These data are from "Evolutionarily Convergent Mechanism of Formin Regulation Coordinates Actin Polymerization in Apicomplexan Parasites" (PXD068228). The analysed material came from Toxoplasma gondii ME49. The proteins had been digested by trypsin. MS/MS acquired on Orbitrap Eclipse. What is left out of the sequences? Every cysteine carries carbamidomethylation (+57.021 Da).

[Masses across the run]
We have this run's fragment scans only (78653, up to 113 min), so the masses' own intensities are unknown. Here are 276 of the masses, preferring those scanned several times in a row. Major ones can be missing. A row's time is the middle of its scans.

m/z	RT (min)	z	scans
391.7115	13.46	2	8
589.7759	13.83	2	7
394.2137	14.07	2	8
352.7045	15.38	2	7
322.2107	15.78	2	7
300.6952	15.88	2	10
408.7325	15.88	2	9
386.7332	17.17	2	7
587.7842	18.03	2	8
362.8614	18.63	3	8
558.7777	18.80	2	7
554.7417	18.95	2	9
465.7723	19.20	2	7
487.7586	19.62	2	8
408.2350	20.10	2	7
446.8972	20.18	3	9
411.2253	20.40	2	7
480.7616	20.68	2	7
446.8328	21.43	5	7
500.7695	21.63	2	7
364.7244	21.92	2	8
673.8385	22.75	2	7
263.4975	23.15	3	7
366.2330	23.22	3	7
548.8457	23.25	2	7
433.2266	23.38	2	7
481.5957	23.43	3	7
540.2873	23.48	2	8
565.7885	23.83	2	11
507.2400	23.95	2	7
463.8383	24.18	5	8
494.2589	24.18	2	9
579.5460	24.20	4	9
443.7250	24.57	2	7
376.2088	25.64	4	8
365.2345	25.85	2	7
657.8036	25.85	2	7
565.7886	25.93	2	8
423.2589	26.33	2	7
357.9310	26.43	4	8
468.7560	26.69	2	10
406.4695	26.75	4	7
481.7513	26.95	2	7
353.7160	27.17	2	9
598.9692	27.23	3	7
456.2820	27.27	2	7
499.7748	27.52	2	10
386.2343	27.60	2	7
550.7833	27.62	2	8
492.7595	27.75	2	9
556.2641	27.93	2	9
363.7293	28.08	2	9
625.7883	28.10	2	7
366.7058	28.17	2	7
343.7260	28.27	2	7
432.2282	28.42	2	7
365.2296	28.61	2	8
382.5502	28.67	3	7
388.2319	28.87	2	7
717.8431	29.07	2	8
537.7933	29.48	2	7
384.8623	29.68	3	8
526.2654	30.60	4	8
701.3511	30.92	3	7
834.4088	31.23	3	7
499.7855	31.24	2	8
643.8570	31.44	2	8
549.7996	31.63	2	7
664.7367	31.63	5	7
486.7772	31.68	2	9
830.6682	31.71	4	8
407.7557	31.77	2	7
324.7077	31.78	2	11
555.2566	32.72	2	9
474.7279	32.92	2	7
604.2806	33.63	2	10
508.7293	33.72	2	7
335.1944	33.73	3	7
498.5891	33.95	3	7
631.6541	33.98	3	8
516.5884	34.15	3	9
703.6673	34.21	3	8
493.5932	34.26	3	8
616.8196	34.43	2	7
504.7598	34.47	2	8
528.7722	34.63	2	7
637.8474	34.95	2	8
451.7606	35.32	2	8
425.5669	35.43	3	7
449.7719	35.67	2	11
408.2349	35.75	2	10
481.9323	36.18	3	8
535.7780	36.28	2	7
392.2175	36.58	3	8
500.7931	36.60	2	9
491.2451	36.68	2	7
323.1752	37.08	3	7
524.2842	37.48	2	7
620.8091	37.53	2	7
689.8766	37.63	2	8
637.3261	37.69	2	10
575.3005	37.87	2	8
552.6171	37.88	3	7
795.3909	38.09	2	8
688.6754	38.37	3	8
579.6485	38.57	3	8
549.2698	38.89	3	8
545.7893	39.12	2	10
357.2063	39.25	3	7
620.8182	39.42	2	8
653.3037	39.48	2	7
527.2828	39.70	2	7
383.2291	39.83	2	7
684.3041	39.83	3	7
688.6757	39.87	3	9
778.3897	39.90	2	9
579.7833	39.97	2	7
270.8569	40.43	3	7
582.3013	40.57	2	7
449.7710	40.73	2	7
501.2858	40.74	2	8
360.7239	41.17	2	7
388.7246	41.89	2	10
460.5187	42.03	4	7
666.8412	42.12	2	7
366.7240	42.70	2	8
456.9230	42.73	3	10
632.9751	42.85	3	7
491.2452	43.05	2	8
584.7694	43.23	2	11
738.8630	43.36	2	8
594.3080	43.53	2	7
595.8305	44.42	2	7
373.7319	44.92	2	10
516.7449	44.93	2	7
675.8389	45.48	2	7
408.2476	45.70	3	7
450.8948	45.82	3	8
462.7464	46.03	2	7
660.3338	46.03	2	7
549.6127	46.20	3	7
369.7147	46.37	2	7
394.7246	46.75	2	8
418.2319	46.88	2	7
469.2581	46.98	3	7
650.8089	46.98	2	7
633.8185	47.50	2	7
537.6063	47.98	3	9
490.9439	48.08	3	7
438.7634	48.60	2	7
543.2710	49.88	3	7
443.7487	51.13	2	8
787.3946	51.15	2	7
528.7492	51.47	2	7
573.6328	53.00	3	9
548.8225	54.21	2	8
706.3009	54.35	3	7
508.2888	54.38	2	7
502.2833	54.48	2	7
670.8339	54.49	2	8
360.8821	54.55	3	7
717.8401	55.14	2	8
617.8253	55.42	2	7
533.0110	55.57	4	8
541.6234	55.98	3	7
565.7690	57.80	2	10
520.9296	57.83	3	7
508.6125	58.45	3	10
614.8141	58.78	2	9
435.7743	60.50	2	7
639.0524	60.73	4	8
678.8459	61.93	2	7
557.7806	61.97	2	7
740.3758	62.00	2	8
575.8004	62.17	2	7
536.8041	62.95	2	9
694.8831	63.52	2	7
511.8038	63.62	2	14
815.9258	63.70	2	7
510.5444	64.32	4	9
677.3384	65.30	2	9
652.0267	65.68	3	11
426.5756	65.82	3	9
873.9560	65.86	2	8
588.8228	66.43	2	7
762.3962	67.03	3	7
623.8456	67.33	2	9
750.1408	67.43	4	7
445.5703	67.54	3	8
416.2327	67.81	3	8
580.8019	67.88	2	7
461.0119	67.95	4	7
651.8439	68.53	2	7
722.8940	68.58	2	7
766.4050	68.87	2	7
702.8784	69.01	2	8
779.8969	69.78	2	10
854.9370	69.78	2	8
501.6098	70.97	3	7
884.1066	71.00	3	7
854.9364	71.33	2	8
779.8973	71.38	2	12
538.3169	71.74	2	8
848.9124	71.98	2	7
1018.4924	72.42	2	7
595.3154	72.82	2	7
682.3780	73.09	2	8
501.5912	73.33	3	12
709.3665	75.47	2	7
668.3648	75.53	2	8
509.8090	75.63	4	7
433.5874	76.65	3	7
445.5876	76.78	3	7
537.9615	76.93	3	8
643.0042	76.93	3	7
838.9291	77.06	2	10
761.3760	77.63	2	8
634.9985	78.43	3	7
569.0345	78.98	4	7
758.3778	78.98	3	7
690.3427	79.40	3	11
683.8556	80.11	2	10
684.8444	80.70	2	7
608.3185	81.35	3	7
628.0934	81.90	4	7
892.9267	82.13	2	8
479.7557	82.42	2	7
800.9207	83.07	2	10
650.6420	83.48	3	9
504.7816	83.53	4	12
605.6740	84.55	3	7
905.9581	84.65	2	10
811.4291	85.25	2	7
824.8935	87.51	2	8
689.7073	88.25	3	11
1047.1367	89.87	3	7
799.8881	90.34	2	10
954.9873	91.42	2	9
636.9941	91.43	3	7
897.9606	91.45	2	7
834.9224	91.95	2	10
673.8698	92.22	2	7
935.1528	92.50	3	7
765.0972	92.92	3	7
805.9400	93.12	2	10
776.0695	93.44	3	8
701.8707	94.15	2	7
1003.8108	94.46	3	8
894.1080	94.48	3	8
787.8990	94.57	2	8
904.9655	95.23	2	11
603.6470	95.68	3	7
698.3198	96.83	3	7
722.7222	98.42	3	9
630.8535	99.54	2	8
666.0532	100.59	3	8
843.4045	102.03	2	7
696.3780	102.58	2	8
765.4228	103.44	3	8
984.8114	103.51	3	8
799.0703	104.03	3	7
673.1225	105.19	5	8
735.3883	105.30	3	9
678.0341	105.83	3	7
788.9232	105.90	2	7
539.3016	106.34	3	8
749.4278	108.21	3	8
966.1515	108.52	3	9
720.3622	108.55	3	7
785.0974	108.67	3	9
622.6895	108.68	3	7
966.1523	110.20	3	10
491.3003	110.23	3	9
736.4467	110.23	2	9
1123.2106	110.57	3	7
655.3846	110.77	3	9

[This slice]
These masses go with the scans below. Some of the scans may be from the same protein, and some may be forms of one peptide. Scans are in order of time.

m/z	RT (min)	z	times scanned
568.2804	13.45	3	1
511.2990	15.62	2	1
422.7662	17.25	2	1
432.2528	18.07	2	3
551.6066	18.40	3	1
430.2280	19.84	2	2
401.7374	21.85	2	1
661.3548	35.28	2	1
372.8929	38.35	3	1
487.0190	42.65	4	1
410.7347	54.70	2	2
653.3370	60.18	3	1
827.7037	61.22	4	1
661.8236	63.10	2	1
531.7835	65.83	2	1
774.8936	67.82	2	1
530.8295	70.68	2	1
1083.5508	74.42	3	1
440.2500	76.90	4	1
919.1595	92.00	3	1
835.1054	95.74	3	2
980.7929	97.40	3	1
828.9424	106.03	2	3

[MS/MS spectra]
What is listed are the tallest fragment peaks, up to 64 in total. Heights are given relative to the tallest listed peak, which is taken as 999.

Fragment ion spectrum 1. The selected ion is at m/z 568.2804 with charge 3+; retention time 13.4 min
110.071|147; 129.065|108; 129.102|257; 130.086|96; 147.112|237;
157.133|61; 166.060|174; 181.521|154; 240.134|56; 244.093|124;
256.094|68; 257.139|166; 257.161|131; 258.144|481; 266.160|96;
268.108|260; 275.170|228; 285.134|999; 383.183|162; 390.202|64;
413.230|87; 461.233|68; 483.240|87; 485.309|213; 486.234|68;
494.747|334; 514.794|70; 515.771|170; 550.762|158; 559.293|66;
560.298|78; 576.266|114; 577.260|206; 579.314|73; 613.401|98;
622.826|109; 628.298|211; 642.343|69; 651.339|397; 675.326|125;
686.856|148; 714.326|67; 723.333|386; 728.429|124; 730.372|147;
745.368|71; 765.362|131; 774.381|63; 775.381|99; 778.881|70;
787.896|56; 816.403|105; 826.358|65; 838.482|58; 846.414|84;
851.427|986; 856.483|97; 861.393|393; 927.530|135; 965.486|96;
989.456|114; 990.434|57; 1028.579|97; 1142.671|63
Peak assignments: 129.065: b2 | 129.102: y1-H2O | 130.086: y1-NH3 | 147.112: y1 | 244.093: b3 | 257.161: y2-H2O | 258.144: y2-NH3 | 275.170: y2 | 485.309: y4 | 514.794: y9++ | 579.314: y10++ | 613.401: y5 | 622.826: y11++ | 642.343: y12-H2O++ | 651.339: y12++ | 686.856: y13++ | 728.429: y6 | 730.372: y14++ | 778.881: y15-H2O++ | 787.896: y15++ | 816.403: y16++ | 838.482: y7-H2O | 856.483: y7 | 927.530: y8 | 1028.579: y9
Putative peptide: AGDSAGSETAQDKPLQK - 99%

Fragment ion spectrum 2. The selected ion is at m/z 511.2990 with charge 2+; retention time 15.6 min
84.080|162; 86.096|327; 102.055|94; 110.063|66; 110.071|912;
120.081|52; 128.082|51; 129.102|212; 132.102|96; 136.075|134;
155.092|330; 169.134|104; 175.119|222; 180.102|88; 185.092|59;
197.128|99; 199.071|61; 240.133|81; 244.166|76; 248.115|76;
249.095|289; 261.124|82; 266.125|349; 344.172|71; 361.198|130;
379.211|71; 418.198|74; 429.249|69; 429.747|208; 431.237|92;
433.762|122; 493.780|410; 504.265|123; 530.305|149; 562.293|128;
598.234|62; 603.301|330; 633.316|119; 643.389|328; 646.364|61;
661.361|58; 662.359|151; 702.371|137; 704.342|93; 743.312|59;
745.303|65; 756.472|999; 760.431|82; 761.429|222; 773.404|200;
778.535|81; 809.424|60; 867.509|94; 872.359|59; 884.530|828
Peak assignments: 86.096: L/I immonium | 110.071: H immonium | 175.119: y1 | 248.115: b2-H2O | 249.095: b2-NH3 | 266.125: b2 | 361.198: b3-H2O | 379.211: b3 | 431.237: y3 | 530.305: y4 | 643.389: y5 | 756.472: y6 | 867.509: y7-NH3 | 884.530: y7
Putative peptide: HQLLVQQR - 99%

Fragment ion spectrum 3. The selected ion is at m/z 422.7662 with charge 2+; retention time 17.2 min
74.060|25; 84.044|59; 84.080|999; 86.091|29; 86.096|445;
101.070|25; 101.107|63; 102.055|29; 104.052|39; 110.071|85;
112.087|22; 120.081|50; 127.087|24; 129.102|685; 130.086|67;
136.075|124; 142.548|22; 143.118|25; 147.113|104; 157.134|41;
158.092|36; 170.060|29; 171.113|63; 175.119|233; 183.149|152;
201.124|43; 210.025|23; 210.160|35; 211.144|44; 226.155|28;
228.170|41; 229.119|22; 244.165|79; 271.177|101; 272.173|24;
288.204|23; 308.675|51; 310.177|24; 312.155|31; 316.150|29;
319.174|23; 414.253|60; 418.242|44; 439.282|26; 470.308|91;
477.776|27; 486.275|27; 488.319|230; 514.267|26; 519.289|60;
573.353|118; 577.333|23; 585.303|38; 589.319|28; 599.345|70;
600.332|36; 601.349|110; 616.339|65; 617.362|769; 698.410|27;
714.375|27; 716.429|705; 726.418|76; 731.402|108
Peak assignments: 84.044: E-H2O immonium | 84.080: K-NH3 immonium | 86.096: L/I immonium | 101.107: a1 | 102.055: E immonium | 112.087: R-NH3 immonium | 158.092: y1-NH3 | 175.119: y1 | 201.124: internal SI | 210.160: b2-H2O | 211.144: b2-NH3 | 228.170: b2 | 229.119: internal VE | 271.177: y2-NH3 | 288.204: y2 | 316.150: internal VES | 414.253: p-NH3++ | 470.308: y4-H2O | 488.319: y4 | 599.345: y5-H2O | 600.332: y5-NH3 | 617.362: y5 | 716.429: y6
Putative peptide: KVESILR - 95%

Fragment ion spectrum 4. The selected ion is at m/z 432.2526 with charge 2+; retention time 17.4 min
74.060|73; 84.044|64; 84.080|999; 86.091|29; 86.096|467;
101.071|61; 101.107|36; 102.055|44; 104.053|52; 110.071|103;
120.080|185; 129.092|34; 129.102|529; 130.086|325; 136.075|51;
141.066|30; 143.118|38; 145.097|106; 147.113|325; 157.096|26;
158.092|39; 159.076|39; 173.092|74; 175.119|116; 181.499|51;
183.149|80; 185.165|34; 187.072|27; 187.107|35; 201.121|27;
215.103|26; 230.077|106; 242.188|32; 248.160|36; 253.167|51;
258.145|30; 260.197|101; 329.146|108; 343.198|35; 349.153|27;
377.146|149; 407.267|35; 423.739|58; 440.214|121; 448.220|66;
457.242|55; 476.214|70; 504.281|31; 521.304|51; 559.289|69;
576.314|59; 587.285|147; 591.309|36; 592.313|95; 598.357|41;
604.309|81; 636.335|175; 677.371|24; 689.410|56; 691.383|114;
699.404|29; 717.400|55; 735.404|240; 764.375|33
Peak assignments: 84.080: K-NH3 immonium | 86.096: L/I immonium | 101.107: a1 | 120.080: F immonium | 129.102: y1-H2O | 130.086: y1-NH3 | 147.113: y1 | 242.188: y2-H2O | 260.197: y2 | 329.146: internal VDN | 343.198: b3 | 377.146: internal DNF | 407.267: y3 | 423.739: p-NH3++ | 440.214: b4-NH3 | 457.242: b4 | 476.214: internal VDNF | 504.281: y4-NH3 | 521.304: y4 | 576.314: a5 | 587.285: b5-NH3 | 604.309: b5 | 636.335: y5 | 717.400: b6 | 735.404: y6
Putative peptide: KVDNFIK - 99%

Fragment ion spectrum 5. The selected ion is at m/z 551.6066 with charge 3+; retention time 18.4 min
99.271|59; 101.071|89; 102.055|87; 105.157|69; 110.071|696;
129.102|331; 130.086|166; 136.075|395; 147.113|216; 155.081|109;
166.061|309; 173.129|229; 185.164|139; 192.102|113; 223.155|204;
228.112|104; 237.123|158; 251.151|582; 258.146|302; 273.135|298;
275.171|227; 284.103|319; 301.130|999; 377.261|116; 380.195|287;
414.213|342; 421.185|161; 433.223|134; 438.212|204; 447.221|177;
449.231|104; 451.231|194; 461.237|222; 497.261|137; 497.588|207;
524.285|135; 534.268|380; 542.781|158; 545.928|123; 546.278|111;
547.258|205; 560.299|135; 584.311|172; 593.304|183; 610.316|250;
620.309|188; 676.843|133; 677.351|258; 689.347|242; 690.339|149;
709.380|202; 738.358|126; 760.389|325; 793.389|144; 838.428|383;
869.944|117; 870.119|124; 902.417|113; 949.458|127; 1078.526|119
Peak assignments: 101.071: Q immonium | 102.055: E immonium | 110.071: H immonium | 129.102: y1-H2O | 130.086: y1-NH3 | 136.075: Y immonium | 147.113: y1 | 223.155: internal HL-CO | 251.151: internal HL | 258.146: y2-NH3 | 273.135: a2 | 275.171: y2 | 301.130: b2 | 414.213: b3 | 438.212: b7-H2O++ | 447.221: b7++ | 449.231: y8++ | 461.237: y4 | 545.928: p-NH3+++ | 547.258: b9++ | 560.299: y5 | 620.309: y11++ | 676.843: y12++ | 689.347: y6 | 738.358: b6-H2O | 760.389: y7
Putative peptide: YHLVENHAEVGEQK - 99%

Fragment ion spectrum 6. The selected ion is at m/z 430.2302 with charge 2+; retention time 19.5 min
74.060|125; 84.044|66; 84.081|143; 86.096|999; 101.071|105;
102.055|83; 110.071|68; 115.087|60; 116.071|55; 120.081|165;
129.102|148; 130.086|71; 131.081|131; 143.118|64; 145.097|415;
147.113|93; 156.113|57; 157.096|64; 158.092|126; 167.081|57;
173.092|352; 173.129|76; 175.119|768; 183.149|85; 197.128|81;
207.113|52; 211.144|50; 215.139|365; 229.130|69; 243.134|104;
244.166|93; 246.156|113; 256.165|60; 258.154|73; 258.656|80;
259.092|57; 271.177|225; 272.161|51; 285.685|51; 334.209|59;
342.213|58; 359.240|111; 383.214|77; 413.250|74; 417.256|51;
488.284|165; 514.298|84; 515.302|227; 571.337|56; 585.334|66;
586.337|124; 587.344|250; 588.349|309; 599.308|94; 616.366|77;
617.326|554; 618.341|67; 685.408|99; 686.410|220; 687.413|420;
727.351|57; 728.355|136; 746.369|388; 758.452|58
Peak assignments: 84.044: E-H2O immonium | 86.096: L/I immonium | 102.055: E immonium | 158.092: y1-NH3 | 175.119: y1 | 215.139: a2 | 229.130: y2-NH3 | 243.134: b2 | 246.156: y2 | 259.092: internal EE | 342.213: y3-NH3 | 359.240: y3 | 488.284: y4 | 617.326: y5 | 728.355: y6-H2O | 746.369: y6
Putative peptide: LEEEIAR - 50%; LEEELAR - 50%

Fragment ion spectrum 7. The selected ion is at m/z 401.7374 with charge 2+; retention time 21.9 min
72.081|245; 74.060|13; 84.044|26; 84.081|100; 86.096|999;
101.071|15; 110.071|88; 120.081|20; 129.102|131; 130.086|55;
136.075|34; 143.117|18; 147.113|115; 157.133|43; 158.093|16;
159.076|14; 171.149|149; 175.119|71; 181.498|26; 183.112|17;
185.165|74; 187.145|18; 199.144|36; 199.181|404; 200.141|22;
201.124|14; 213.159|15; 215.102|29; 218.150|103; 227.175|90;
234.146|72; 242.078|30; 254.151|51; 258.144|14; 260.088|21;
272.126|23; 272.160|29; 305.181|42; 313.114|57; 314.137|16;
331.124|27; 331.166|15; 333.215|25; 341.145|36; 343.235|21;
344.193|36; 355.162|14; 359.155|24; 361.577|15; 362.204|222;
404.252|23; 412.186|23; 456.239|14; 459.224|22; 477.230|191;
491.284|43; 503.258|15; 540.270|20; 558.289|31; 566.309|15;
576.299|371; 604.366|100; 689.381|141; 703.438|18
Peak assignments: 72.081: V immonium | 84.081: K-NH3 immonium | 86.096: L/I immonium | 129.102: y1-H2O | 130.086: y1-NH3 | 147.113: y1 | 159.076: internal SA | 185.165: internal LV-CO | 199.181: a2 | 200.141: y2-H2O | 201.124: y2-NH3 | 213.159: internal LV | 215.102: internal VD | 218.150: y2 | 227.175: b2 | 242.078: internal DGS-H2O | 260.088: internal DGS | 272.126: internal VDG | 305.181: y3 | 331.124: internal DGSA | 344.193: y4-H2O | 359.155: internal VDGS | 362.204: y4 | 459.224: y5-H2O | 477.230: y5 | 558.289: y6-H2O | 576.299: y6 | 689.381: y7
Putative peptide: LLVDGSAK - 99%
Likely interfering peptide: VVISAVSK, 2+, precursor 401.76. Ions: 199.144: b2 | 234.146: y2 | 333.215: y3 | 404.252: y4 | 491.284: y5 | 604.366: y6 | 703.438: y7

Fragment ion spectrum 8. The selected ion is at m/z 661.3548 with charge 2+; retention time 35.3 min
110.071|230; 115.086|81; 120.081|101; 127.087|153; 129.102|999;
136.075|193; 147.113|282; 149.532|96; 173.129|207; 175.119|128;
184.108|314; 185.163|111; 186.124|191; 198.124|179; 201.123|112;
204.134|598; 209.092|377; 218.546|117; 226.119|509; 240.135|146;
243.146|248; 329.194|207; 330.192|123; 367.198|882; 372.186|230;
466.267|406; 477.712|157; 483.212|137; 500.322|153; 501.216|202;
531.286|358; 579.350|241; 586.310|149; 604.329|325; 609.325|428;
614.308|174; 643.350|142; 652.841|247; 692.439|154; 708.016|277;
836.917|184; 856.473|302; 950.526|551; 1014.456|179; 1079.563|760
Peak assignments: 129.102: y1-H2O | 136.075: Y immonium | 147.113: y1 | 186.124: y2-H2O | 204.134: y2 | 226.119: b2-NH3 | 243.146: b2 | 367.198: y3 | 372.186: b3 | 466.267: y4 | 483.212: b4-H2O | 501.216: internal EEEL | 531.286: y9-H2O++ | 579.350: y5 | 604.329: y10++ | 652.841: p-NH3++ | 692.439: y6 | 950.526: y8 | 1079.563: y9
Putative peptide: NKEEELIVYGK - 99%

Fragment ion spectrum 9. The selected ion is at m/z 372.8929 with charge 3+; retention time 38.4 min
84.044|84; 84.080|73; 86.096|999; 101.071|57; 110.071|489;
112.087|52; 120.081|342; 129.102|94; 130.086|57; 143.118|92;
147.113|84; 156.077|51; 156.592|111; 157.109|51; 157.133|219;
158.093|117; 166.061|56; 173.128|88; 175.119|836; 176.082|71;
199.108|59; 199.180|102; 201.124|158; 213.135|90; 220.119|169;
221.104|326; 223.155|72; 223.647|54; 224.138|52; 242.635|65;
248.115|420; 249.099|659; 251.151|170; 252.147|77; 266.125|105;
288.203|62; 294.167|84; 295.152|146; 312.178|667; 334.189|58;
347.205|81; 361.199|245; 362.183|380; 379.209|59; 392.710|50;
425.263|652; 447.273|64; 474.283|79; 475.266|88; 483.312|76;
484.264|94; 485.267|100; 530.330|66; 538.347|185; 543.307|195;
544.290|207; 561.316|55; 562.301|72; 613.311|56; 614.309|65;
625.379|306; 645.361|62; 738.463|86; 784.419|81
Peak assignments: 84.044: Q-NH3 immonium | 86.096: L/I immonium | 101.071: a1 | 110.071: H immonium | 112.087: R-NH3 immonium | 156.592: y2++ | 157.109: y1-H2O | 158.093: y1-NH3 | 173.128: internal LS-CO | 175.119: y1 | 201.124: internal LS | 213.135: y3++ | 223.155: internal HL-CO | 248.115: b2-H2O | 249.099: b2-NH3 | 251.151: internal HL | 266.125: b2 | 294.167: y2-H2O | 295.152: y2-NH3 | 312.178: y2 | 361.199: b3-H2O | 362.183: b3-NH3 | 379.209: b3 | 425.263: y3 | 474.283: b4-H2O | 475.266: b4-NH3 | 538.347: y4 | 561.316: b5-H2O | 562.301: b5-NH3 | 625.379: y5 | 738.463: y6
Putative peptide: QHLLSLLHR - 99%

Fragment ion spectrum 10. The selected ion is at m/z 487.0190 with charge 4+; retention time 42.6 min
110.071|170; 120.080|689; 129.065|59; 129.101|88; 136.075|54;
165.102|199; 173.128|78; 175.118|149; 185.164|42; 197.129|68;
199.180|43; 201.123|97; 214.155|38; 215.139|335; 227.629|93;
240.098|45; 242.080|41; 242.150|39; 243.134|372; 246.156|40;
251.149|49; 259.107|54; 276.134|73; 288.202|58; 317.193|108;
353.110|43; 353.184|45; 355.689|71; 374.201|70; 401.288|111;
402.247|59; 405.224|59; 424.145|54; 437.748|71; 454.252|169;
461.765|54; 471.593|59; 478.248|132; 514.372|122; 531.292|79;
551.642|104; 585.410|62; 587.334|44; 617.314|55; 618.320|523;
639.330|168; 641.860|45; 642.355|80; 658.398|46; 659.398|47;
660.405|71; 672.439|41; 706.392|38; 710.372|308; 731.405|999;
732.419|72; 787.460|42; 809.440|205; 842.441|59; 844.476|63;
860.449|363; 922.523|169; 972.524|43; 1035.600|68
Peak assignments: 110.071: H immonium | 120.080: F immonium | 175.118: y1 | 227.629: y4++ | 246.156: y2 | 259.107: b2-NH3 | 276.134: b2 | 317.193: y3 | 355.689: y7++ | 405.224: y8++ | 454.252: y4 | 461.765: y9++ | 639.330: y6 | 642.355: y12-NH3++ | 710.372: y7 | 809.440: y8 | 922.523: y9 | 1035.600: y10
Putative peptide: FQQLQQHLLVAGQHAAR - 99%
Likely interfering peptide: IEISELNR, 2+, precursor 487.27. Ions: 243.134: b2 | 402.247: y3 | 531.292: y4 | 618.320: y5 | 731.405: y6 | 860.449: y7

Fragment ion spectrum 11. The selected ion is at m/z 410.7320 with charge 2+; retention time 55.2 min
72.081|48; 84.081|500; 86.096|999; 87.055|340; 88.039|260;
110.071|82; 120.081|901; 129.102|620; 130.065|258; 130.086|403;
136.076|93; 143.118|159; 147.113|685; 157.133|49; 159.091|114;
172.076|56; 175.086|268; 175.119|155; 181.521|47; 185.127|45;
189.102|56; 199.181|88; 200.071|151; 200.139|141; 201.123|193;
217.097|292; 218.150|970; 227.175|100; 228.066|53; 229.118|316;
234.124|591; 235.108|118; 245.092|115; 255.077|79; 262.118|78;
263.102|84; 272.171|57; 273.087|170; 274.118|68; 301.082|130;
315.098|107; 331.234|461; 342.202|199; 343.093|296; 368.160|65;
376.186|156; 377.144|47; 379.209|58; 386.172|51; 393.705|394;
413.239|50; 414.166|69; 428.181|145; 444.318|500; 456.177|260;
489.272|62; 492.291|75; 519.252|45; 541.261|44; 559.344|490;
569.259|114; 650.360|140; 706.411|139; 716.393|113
Peak assignments: 84.081: K-NH3 immonium | 86.096: L/I immonium | 87.055: a1 | 88.039: D immonium | 120.081: F immonium | 129.102: y1-H2O | 130.086: y1-NH3 | 147.113: y1 | 157.133: internal LA-CO | 185.127: internal LA | 199.181: internal LL-CO | 200.139: y2-H2O | 201.123: y2-NH3 | 218.150: y2 | 227.175: internal LL | 229.118: internal DL | 234.124: a2 | 235.108: internal FD-CO | 245.092: b2-NH3 | 262.118: b2 | 263.102: internal FD | 331.234: y3 | 342.202: internal DLL | 376.186: internal FDL | 377.144: b3 | 413.239: internal DLLA | 444.318: y4 | 489.272: internal FDLL | 559.344: y5 | 706.411: y6
Putative peptide: NFDLLAK - 99%

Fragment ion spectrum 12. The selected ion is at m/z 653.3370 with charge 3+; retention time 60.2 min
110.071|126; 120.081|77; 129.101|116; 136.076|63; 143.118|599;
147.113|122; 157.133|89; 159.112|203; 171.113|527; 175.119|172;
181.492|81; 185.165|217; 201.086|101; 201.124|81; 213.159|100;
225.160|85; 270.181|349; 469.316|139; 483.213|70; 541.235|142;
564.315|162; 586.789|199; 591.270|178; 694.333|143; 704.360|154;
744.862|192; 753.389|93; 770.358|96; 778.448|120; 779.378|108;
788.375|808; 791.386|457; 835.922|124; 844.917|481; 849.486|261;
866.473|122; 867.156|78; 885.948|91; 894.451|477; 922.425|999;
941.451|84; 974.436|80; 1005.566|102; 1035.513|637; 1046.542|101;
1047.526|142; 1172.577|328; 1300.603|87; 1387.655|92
Peak assignments: 110.071: H immonium | 143.118: a2 | 171.113: b2 | 175.119: y1 | 185.165: internal VL-CO | 201.124: internal LS | 213.159: internal VL | 270.181: b3 | 586.789: y9++ | 591.270: y4 | 694.333: y11++ | 704.360: y5 | 744.862: y12++ | 779.378: y13-H2O++ | 788.375: y13++ | 791.386: y6 | 835.922: y14-H2O++ | 844.917: y14++ | 885.948: y15-NH3++ | 894.451: y15++ | 922.425: y7 | 1035.513: y8 | 1172.577: y9 | 1387.655: y11
Putative peptide: AVVLSTSQHIMSLCQQR - 99%

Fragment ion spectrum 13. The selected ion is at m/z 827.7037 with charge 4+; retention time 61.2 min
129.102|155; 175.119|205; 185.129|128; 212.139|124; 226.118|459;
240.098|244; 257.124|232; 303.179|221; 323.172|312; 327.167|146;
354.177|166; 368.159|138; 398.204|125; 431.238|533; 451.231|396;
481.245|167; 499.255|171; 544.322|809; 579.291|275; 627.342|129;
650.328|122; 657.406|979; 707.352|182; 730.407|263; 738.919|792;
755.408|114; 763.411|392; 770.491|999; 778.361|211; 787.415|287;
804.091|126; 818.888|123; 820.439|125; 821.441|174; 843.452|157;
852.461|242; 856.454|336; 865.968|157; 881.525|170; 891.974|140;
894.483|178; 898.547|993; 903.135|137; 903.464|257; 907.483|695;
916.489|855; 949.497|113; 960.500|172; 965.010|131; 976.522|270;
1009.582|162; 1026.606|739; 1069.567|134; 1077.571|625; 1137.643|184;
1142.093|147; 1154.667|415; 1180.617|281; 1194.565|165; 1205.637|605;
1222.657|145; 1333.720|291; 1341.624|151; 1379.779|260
Peak assignments: 175.119: y1 | 226.118: b3 | 257.124: internal QQ | 303.179: y2 | 323.172: internal PPQ | 327.167: internal PQT | 354.177: internal PQQ | 398.204: internal PQTA | 431.238: y3 | 451.231: internal PPQQ | 499.255: internal PQTAT | 544.322: y4 | 579.291: internal PPQQQ | 650.328: b7 | 657.406: y5 | 707.352: internal PPQQQQ | 730.407: y12-NH3++ | 738.919: y12++ | 763.411: b8 | 770.491: y6 | 804.091: b25+++ | 820.439: b9 | 821.441: b18-H2O++ | 865.968: b19++ | 881.525: y7-NH3 | 898.547: y7 | 907.483: b20-H2O++ | 916.489: b20++ | 965.010: b21++ | 976.522: b11 | 1009.582: y8-NH3 | 1026.606: y8 | 1077.571: b12 | 1137.643: y9-NH3 | 1154.667: y9 | 1205.637: b14 | 1333.720: b15 | 1379.779: y11
Putative peptide: GAPLSSHIGGVTGAKPQTATPPQQQQLLLQQR - 99%

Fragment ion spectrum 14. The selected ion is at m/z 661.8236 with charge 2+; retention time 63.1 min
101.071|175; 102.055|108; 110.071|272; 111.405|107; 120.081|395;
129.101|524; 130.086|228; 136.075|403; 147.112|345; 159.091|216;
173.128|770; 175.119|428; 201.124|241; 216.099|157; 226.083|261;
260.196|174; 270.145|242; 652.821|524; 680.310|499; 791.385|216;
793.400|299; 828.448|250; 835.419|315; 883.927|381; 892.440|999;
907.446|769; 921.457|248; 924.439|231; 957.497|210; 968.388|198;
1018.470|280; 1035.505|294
Peak assignments: 101.071: Q immonium | 102.055: E immonium | 129.101: y1-H2O | 130.086: y1-NH3 | 147.112: y1 | 260.196: y2 | 270.145: b3-H2O | 652.821: p-H2O++ | 680.310: y5 | 793.400: y6 | 907.446: y7 | 1018.470: y8-NH3 | 1035.505: y8
Putative peptide: SSLQNICMELK - 95%

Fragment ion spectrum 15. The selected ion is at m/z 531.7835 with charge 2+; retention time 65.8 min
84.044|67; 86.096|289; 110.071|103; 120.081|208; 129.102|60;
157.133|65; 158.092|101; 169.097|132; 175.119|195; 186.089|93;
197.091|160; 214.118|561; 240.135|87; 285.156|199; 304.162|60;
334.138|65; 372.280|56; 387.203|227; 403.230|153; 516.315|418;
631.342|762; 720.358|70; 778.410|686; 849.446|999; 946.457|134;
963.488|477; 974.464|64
Peak assignments: 84.044: E-H2O immonium | 86.096: L/I immonium | 120.081: F immonium | 158.092: y1-NH3 | 175.119: y1 | 186.089: internal NA | 197.091: b2-NH3 | 214.118: b2 | 285.156: b3 | 304.162: y2 | 334.138: internal AFD | 403.230: y3 | 516.315: y4 | 631.342: y5 | 778.410: y6 | 849.446: y7 | 946.457: y8-NH3 | 963.488: y8
Putative peptide: VNAFDLVER - 99%

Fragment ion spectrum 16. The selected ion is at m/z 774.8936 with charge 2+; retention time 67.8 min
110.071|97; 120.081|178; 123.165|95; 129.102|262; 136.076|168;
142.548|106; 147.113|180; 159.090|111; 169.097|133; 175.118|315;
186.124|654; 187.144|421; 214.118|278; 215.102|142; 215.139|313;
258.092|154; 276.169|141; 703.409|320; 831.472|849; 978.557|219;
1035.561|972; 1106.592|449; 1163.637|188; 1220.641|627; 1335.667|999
Peak assignments: 120.081: F immonium | 175.118: y1 | 186.124: a2 | 187.144: internal LT-CO | 214.118: b2 | 215.102: internal VD | 215.139: internal LT | 276.169: y2 | 703.409: y7 | 831.472: y9 | 1035.561: y11 | 1106.592: y12 | 1163.637: y13 | 1220.641: y14 | 1335.667: y15
Putative peptide: NVDGGAGFGAGGLSLTR - 99%

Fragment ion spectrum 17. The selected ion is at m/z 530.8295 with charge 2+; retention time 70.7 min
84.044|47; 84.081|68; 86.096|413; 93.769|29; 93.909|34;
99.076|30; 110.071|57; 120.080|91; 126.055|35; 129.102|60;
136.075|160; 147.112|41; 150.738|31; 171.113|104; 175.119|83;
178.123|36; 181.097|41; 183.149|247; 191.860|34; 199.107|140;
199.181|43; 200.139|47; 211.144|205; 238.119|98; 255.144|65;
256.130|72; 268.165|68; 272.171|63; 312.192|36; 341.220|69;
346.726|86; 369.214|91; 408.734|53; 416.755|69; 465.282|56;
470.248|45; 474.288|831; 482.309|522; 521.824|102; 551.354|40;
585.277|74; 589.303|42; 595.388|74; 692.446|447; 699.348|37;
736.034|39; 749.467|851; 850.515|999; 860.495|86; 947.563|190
Peak assignments: 86.096: L/I immonium | 171.113: internal PT-CO | 175.119: y1 | 181.097: internal PT-H2O | 183.149: a2 | 199.107: internal PT | 211.144: b2 | 238.119: internal PTG-H2O | 255.144: y2-NH3 | 256.130: internal PTG | 268.165: internal GPL | 272.171: y2 | 312.192: b3 | 341.220: a4 | 346.726: y6++ | 369.214: b4 | 416.755: y8-H2O++ | 465.282: y4-NH3 | 474.288: y9++ | 482.309: y4 | 521.824: p-H2O++ | 595.388: y5 | 692.446: y6 | 749.467: y7 | 850.515: y8 | 947.563: y9
Putative peptide: LPTGPLPLPR - 99%

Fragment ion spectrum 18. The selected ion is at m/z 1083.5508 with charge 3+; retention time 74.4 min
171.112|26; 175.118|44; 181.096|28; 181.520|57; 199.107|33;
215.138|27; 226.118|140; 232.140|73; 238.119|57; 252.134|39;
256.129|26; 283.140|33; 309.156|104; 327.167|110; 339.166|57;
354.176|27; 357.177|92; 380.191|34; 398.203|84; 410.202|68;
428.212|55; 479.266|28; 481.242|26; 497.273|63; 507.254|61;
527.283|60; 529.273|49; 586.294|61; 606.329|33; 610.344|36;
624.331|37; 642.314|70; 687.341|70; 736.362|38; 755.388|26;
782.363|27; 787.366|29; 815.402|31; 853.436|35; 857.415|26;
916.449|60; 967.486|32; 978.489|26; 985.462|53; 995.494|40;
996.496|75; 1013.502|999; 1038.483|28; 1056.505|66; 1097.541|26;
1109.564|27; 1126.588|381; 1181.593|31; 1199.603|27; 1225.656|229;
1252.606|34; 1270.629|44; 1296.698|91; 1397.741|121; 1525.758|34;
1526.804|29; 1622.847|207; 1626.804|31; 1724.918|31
Peak assignments: 171.112: internal AV | 175.118: y1 | 181.096: y3++ | 199.107: internal PT | 215.138: b2 | 226.118: internal PQ | 232.140: y2 | 238.119: internal APS-H2O | 256.129: internal APS | 309.156: internal TPQ-H2O | 327.167: internal TPQ | 357.177: internal PTAS | 398.203: internal ATPQ | 428.212: internal TPQT | 497.273: internal PQTAV | 507.254: y10++ | 527.283: internal PTASAV | 529.273: y5 | 586.294: y6 | 624.331: b7-H2O | 687.341: y7 | 815.402: y8 | 853.436: y17-H2O++ | 916.449: y9 | 995.494: y10-H2O | 996.496: b11-H2O | 1013.502: y10 | 1109.564: y11-NH3 | 1126.588: y11 | 1181.593: b14-H2O | 1199.603: b14 | 1225.656: y12 | 1252.606: b15-H2O | 1270.629: b15 | 1296.698: y13 | 1397.741: y14 | 1525.758: b18 | 1622.847: y16 | 1626.804: b19
Putative peptide: TLPTASAVDSAGGAAPSATPQTAVLPTQTGPAEGR - 99%

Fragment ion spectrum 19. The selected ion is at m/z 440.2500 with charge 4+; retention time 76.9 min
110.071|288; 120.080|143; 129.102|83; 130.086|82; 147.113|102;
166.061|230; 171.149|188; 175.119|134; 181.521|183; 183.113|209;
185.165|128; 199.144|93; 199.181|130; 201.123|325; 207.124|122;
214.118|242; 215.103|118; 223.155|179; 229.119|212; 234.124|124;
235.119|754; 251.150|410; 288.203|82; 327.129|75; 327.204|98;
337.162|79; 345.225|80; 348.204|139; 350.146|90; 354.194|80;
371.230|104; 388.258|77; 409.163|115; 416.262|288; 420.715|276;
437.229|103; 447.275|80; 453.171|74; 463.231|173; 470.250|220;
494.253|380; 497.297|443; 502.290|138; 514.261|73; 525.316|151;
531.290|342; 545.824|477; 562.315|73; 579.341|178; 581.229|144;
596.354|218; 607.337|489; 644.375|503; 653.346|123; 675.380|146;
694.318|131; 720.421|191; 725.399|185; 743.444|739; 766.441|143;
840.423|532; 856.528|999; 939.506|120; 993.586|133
Peak assignments: 110.071: H immonium | 129.102: y1-H2O | 130.086: y1-NH3 | 147.113: y1 | 223.155: a2 | 251.150: b2 | 337.162: internal AHQ | 354.194: y6-H2O++ | 371.230: y3-NH3 | 388.258: y3 | 420.715: y7++ | 437.229: b3 | 453.171: internal DEAH | 470.250: y8++ | 494.253: b4 | 525.316: y4 | 579.341: a5 | 596.354: y5 | 607.337: b5 | 720.421: b6 | 725.399: y6 | 840.423: y7
Putative peptide: IHWGLLVVDEAHQLK - 99%

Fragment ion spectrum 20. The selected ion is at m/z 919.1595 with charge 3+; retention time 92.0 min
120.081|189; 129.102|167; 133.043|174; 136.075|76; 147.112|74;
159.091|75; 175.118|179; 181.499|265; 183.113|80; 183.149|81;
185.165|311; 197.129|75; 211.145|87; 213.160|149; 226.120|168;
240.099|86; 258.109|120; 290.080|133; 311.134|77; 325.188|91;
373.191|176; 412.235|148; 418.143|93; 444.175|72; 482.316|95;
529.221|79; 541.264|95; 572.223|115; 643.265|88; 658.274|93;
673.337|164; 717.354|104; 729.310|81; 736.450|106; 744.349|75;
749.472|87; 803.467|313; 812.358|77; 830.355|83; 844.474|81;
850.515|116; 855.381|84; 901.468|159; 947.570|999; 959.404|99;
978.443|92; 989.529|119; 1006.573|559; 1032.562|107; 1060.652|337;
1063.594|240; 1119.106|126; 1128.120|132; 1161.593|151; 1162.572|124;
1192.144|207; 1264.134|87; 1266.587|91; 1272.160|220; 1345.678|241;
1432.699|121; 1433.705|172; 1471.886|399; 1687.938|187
Against scan 17, this peptide measures about 1694.81 Da heavier. The peaks in common include that scan's y1, y4, y7, y8 and y9.
Peak assignments: 133.043: C(cam) immonium | 159.091: W immonium | 175.118: y1 | 183.149: internal LP-CO | 185.165: a2 | 211.145: internal LP | 213.160: b2 | 226.120: internal PQ | 240.099: internal EQ-H2O | 258.109: internal EQ | 290.080: internal CE | 325.188: internal PQV | 373.191: b3 | 412.235: internal PWK | 418.143: internal CEQ | 482.316: y4 | 541.264: internal PQVSE | 736.450: y13++ | 749.472: y7 | 844.474: y15++ | 850.515: y8 | 947.570: y9 | 1006.573: y18++ | 1060.652: y10 | 1063.594: y19++ | 1119.106: y20-NH3++ | 1192.144: y21++ | 1266.587: b11-H2O | 1272.160: y22++ | 1471.886: y13
Putative peptide: VLCEQNPQVSEPWKLPTGPLPLPR - 99%

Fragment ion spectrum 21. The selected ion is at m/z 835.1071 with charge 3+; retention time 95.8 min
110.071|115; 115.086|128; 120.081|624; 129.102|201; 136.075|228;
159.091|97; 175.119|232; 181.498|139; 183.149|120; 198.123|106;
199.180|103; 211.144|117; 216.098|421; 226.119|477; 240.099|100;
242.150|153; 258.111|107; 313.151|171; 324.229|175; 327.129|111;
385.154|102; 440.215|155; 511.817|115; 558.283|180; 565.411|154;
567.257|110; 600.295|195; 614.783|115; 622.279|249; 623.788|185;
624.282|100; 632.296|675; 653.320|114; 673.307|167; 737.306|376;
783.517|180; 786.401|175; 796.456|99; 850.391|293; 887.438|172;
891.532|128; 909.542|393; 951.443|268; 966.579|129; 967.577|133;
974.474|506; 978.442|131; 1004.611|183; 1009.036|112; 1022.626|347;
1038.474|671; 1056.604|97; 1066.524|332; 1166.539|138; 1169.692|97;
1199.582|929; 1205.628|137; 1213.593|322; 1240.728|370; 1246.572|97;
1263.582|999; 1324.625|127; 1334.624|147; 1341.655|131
Peak assignments: 120.081: F immonium | 159.091: W immonium | 175.119: y1 | 183.149: internal PI-CO | 198.123: internal PQ-CO | 211.144: internal PI | 216.098: internal QS | 226.119: internal PQ | 240.099: b2-H2O | 258.111: b2 | 313.151: internal PQS | 324.229: internal PIL | 327.129: b3-H2O | 440.215: b4-H2O | 511.817: b9++ | 558.283: y4-CH4SO | 600.295: y10-CH4SO++ | 622.279: y4 | 623.788: y10-NH3++ | 632.296: y10++ | 673.307: y5-CH4SO | 737.306: y5 | 796.456: b7 | 850.391: y6 | 887.438: y7-CH4SO | 891.532: b8-H2O | 909.542: b8 | 951.443: y7 | 974.474: y8-CH4SO | 1004.611: b9-H2O | 1022.626: b9 | 1038.474: y8 | 1166.539: y9 | 1169.692: b10 | 1199.582: y10-CH4SO | 1240.728: b11 | 1246.572: y10-NH3 | 1263.582: y10 | 1334.624: y11
Putative peptide: EQSLKPILIFAPQSTIDNWM[+15.9949]R - 99%

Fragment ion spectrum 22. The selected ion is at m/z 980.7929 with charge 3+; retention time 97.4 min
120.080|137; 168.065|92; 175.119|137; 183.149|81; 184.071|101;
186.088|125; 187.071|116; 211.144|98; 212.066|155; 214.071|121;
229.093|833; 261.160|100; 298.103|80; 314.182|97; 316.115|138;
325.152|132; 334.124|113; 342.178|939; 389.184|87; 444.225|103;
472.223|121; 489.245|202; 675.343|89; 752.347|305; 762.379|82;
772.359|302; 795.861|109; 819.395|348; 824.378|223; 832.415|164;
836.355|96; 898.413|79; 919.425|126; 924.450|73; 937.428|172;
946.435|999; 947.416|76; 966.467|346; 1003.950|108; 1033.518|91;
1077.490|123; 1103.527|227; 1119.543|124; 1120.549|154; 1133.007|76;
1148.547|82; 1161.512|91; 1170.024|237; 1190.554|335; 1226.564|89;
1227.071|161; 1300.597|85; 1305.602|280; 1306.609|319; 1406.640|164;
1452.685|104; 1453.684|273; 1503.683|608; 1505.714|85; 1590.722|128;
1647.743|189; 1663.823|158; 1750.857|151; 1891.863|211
Peak assignments: 120.080: F immonium | 175.119: y1 | 186.088: internal GQ | 212.066: b2-NH3 | 229.093: b2 | 261.160: internal LF | 314.182: a3 | 325.152: b3-NH3 | 342.178: b3 | 389.184: internal PFGS | 472.223: b4-NH3 | 489.245: b4 | 675.343: y6 | 752.347: y14++ | 762.379: y7 | 795.861: y15++ | 819.395: y8 | 824.378: y16++ | 937.428: y18-H2O++ | 946.435: y18++ | 966.467: y9 | 1003.950: y19++ | 1077.490: y20++ | 1103.527: y10 | 1133.007: y21-NH3++ | 1161.512: y22-NH3++ | 1170.024: y22++ | 1190.554: y11 | 1226.564: y23++ | 1227.071: y23++ 13C | 1305.602: y12 | 1306.609: y12 13C | 1406.640: y13 | 1503.683: y14 | 1590.722: y15 | 1647.743: y16 | 1891.863: y18
Putative peptide: NNLFIGQFDPFGSPTDSHFGSGNLSER - 99%
Likely interfering peptide: LPSPLFGESLFPAEGNER, 2+, precursor 980.50. Ions: 211.144: b2 | 772.359: y7 | 919.425: y8 | 1119.543: y10 | 1452.685: y13

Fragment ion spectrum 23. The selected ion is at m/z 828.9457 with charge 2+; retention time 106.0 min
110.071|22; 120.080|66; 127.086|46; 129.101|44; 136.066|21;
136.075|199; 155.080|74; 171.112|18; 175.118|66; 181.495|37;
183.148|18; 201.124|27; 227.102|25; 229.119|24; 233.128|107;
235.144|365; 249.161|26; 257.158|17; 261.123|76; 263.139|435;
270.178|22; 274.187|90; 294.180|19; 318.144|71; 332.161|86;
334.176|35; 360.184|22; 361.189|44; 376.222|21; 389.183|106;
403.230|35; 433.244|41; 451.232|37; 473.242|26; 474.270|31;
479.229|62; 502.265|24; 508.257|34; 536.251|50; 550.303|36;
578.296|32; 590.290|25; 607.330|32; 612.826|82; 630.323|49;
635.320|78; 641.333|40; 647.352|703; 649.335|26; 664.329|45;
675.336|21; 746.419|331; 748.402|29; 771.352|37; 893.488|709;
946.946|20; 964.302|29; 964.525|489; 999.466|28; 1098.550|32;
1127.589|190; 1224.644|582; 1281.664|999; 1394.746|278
Peak assignments: nothing assigned
Putative peptide: no peptide assigned

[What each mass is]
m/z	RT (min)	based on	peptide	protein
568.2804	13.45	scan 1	AGDSAGSETAQDKPLQK	Chromodomain helicase DNA binding protein CHD1/SWI2/SNF2 (S8F110)
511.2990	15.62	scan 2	HQLLVQQR	Chromodomain helicase DNA binding protein CHD1/SWI2/SNF2 (S8F110)
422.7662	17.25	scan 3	KVESILR	Chromodomain helicase DNA binding protein CHD1/SWI2/SNF2 (S8F110)
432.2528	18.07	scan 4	KVDNFIK	Chromodomain helicase DNA binding protein CHD1/SWI2/SNF2 (S8F110)
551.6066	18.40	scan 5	YHLVENHAEVGEQK	Chromodomain helicase DNA binding protein CHD1/SWI2/SNF2 (S8F110)
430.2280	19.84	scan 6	LEEEIAR (I or L uncertain)	Chromodomain helicase DNA binding protein CHD1/SWI2/SNF2 (S8F110)
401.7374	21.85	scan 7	LLVDGSAK	Chromodomain helicase DNA binding protein CHD1/SWI2/SNF2 (S8F110)
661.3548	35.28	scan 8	NKEEELIVYGK	Chromodomain helicase DNA binding protein CHD1/SWI2/SNF2 (S8F110)
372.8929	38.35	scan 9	QHLLSLLHR	Chromodomain helicase DNA binding protein CHD1/SWI2/SNF2 (S8F110)
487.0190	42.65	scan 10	FQQLQQHLLVAGQHAAR	Chromodomain helicase DNA binding protein CHD1/SWI2/SNF2 (S8F110)
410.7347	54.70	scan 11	NFDLLAK	Chromodomain helicase DNA binding protein CHD1/SWI2/SNF2 (S8F110)
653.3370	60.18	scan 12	AVVLSTSQHIMSLCQQR	Chromodomain helicase DNA binding protein CHD1/SWI2/SNF2 (S8F110)
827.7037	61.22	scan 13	GAPLSSHIGGVTGAKPQTATPPQQQQLLLQQR	Chromodomain helicase DNA binding protein CHD1/SWI2/SNF2 (S8F110)
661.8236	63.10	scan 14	SSLQNICMELK	Chromodomain helicase DNA binding protein CHD1/SWI2/SNF2 (S8F110)
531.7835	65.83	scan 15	VNAFDLVER	Chromodomain helicase DNA binding protein CHD1/SWI2/SNF2 (S8F110)
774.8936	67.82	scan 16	NVDGGAGFGAGGLSLTR	Chromodomain helicase DNA binding protein CHD1/SWI2/SNF2 (S8F110)
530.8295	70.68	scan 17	LPTGPLPLPR	Chromodomain helicase DNA binding protein CHD1/SWI2/SNF2 (S8F110)
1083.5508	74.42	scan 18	TLPTASAVDSAGGAAPSATPQTAVLPTQTGPAEGR	Chromodomain helicase DNA binding protein CHD1/SWI2/SNF2 (S8F110)
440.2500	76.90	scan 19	IHWGLLVVDEAHQLK	Chromodomain helicase DNA binding protein CHD1/SWI2/SNF2 (S8F110)
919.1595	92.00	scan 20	VLCEQNPQVSEPWKLPTGPLPLPR	Chromodomain helicase DNA binding protein CHD1/SWI2/SNF2 (S8F110)
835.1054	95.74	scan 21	EQSLKPILIFAPQSTIDNWM[+15.9949]R	Chromodomain helicase DNA binding protein CHD1/SWI2/SNF2 (S8F110)
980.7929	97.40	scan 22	NNLFIGQFDPFGSPTDSHFGSGNLSER	Chromodomain helicase DNA binding protein CHD1/SWI2/SNF2 (S8F110)
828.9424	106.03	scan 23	unknown	-

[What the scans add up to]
- Scans 1, 2, 3, 4, 5, 6, 7, 8, 9, 10, 11, 12, 13, 14, 15, 16, 17, 18, 19, 20, 21 and 22: 22 peptides of Chromodomain helicase DNA binding protein CHD1/SWI2/SNF2 (TGME49_258240, S8F110). These scans cover residues 107-146, 154-170, 275-309, 721-727, 939-955, 1006-1026, 1092-1106, 1161-1174, 1204-1210, 1228-1234, 1241-1251, 1275-1282, 1437-1453, 1584-1594, 1599-1625, 1724-1747 and 1808-1849 of its 2492 residues.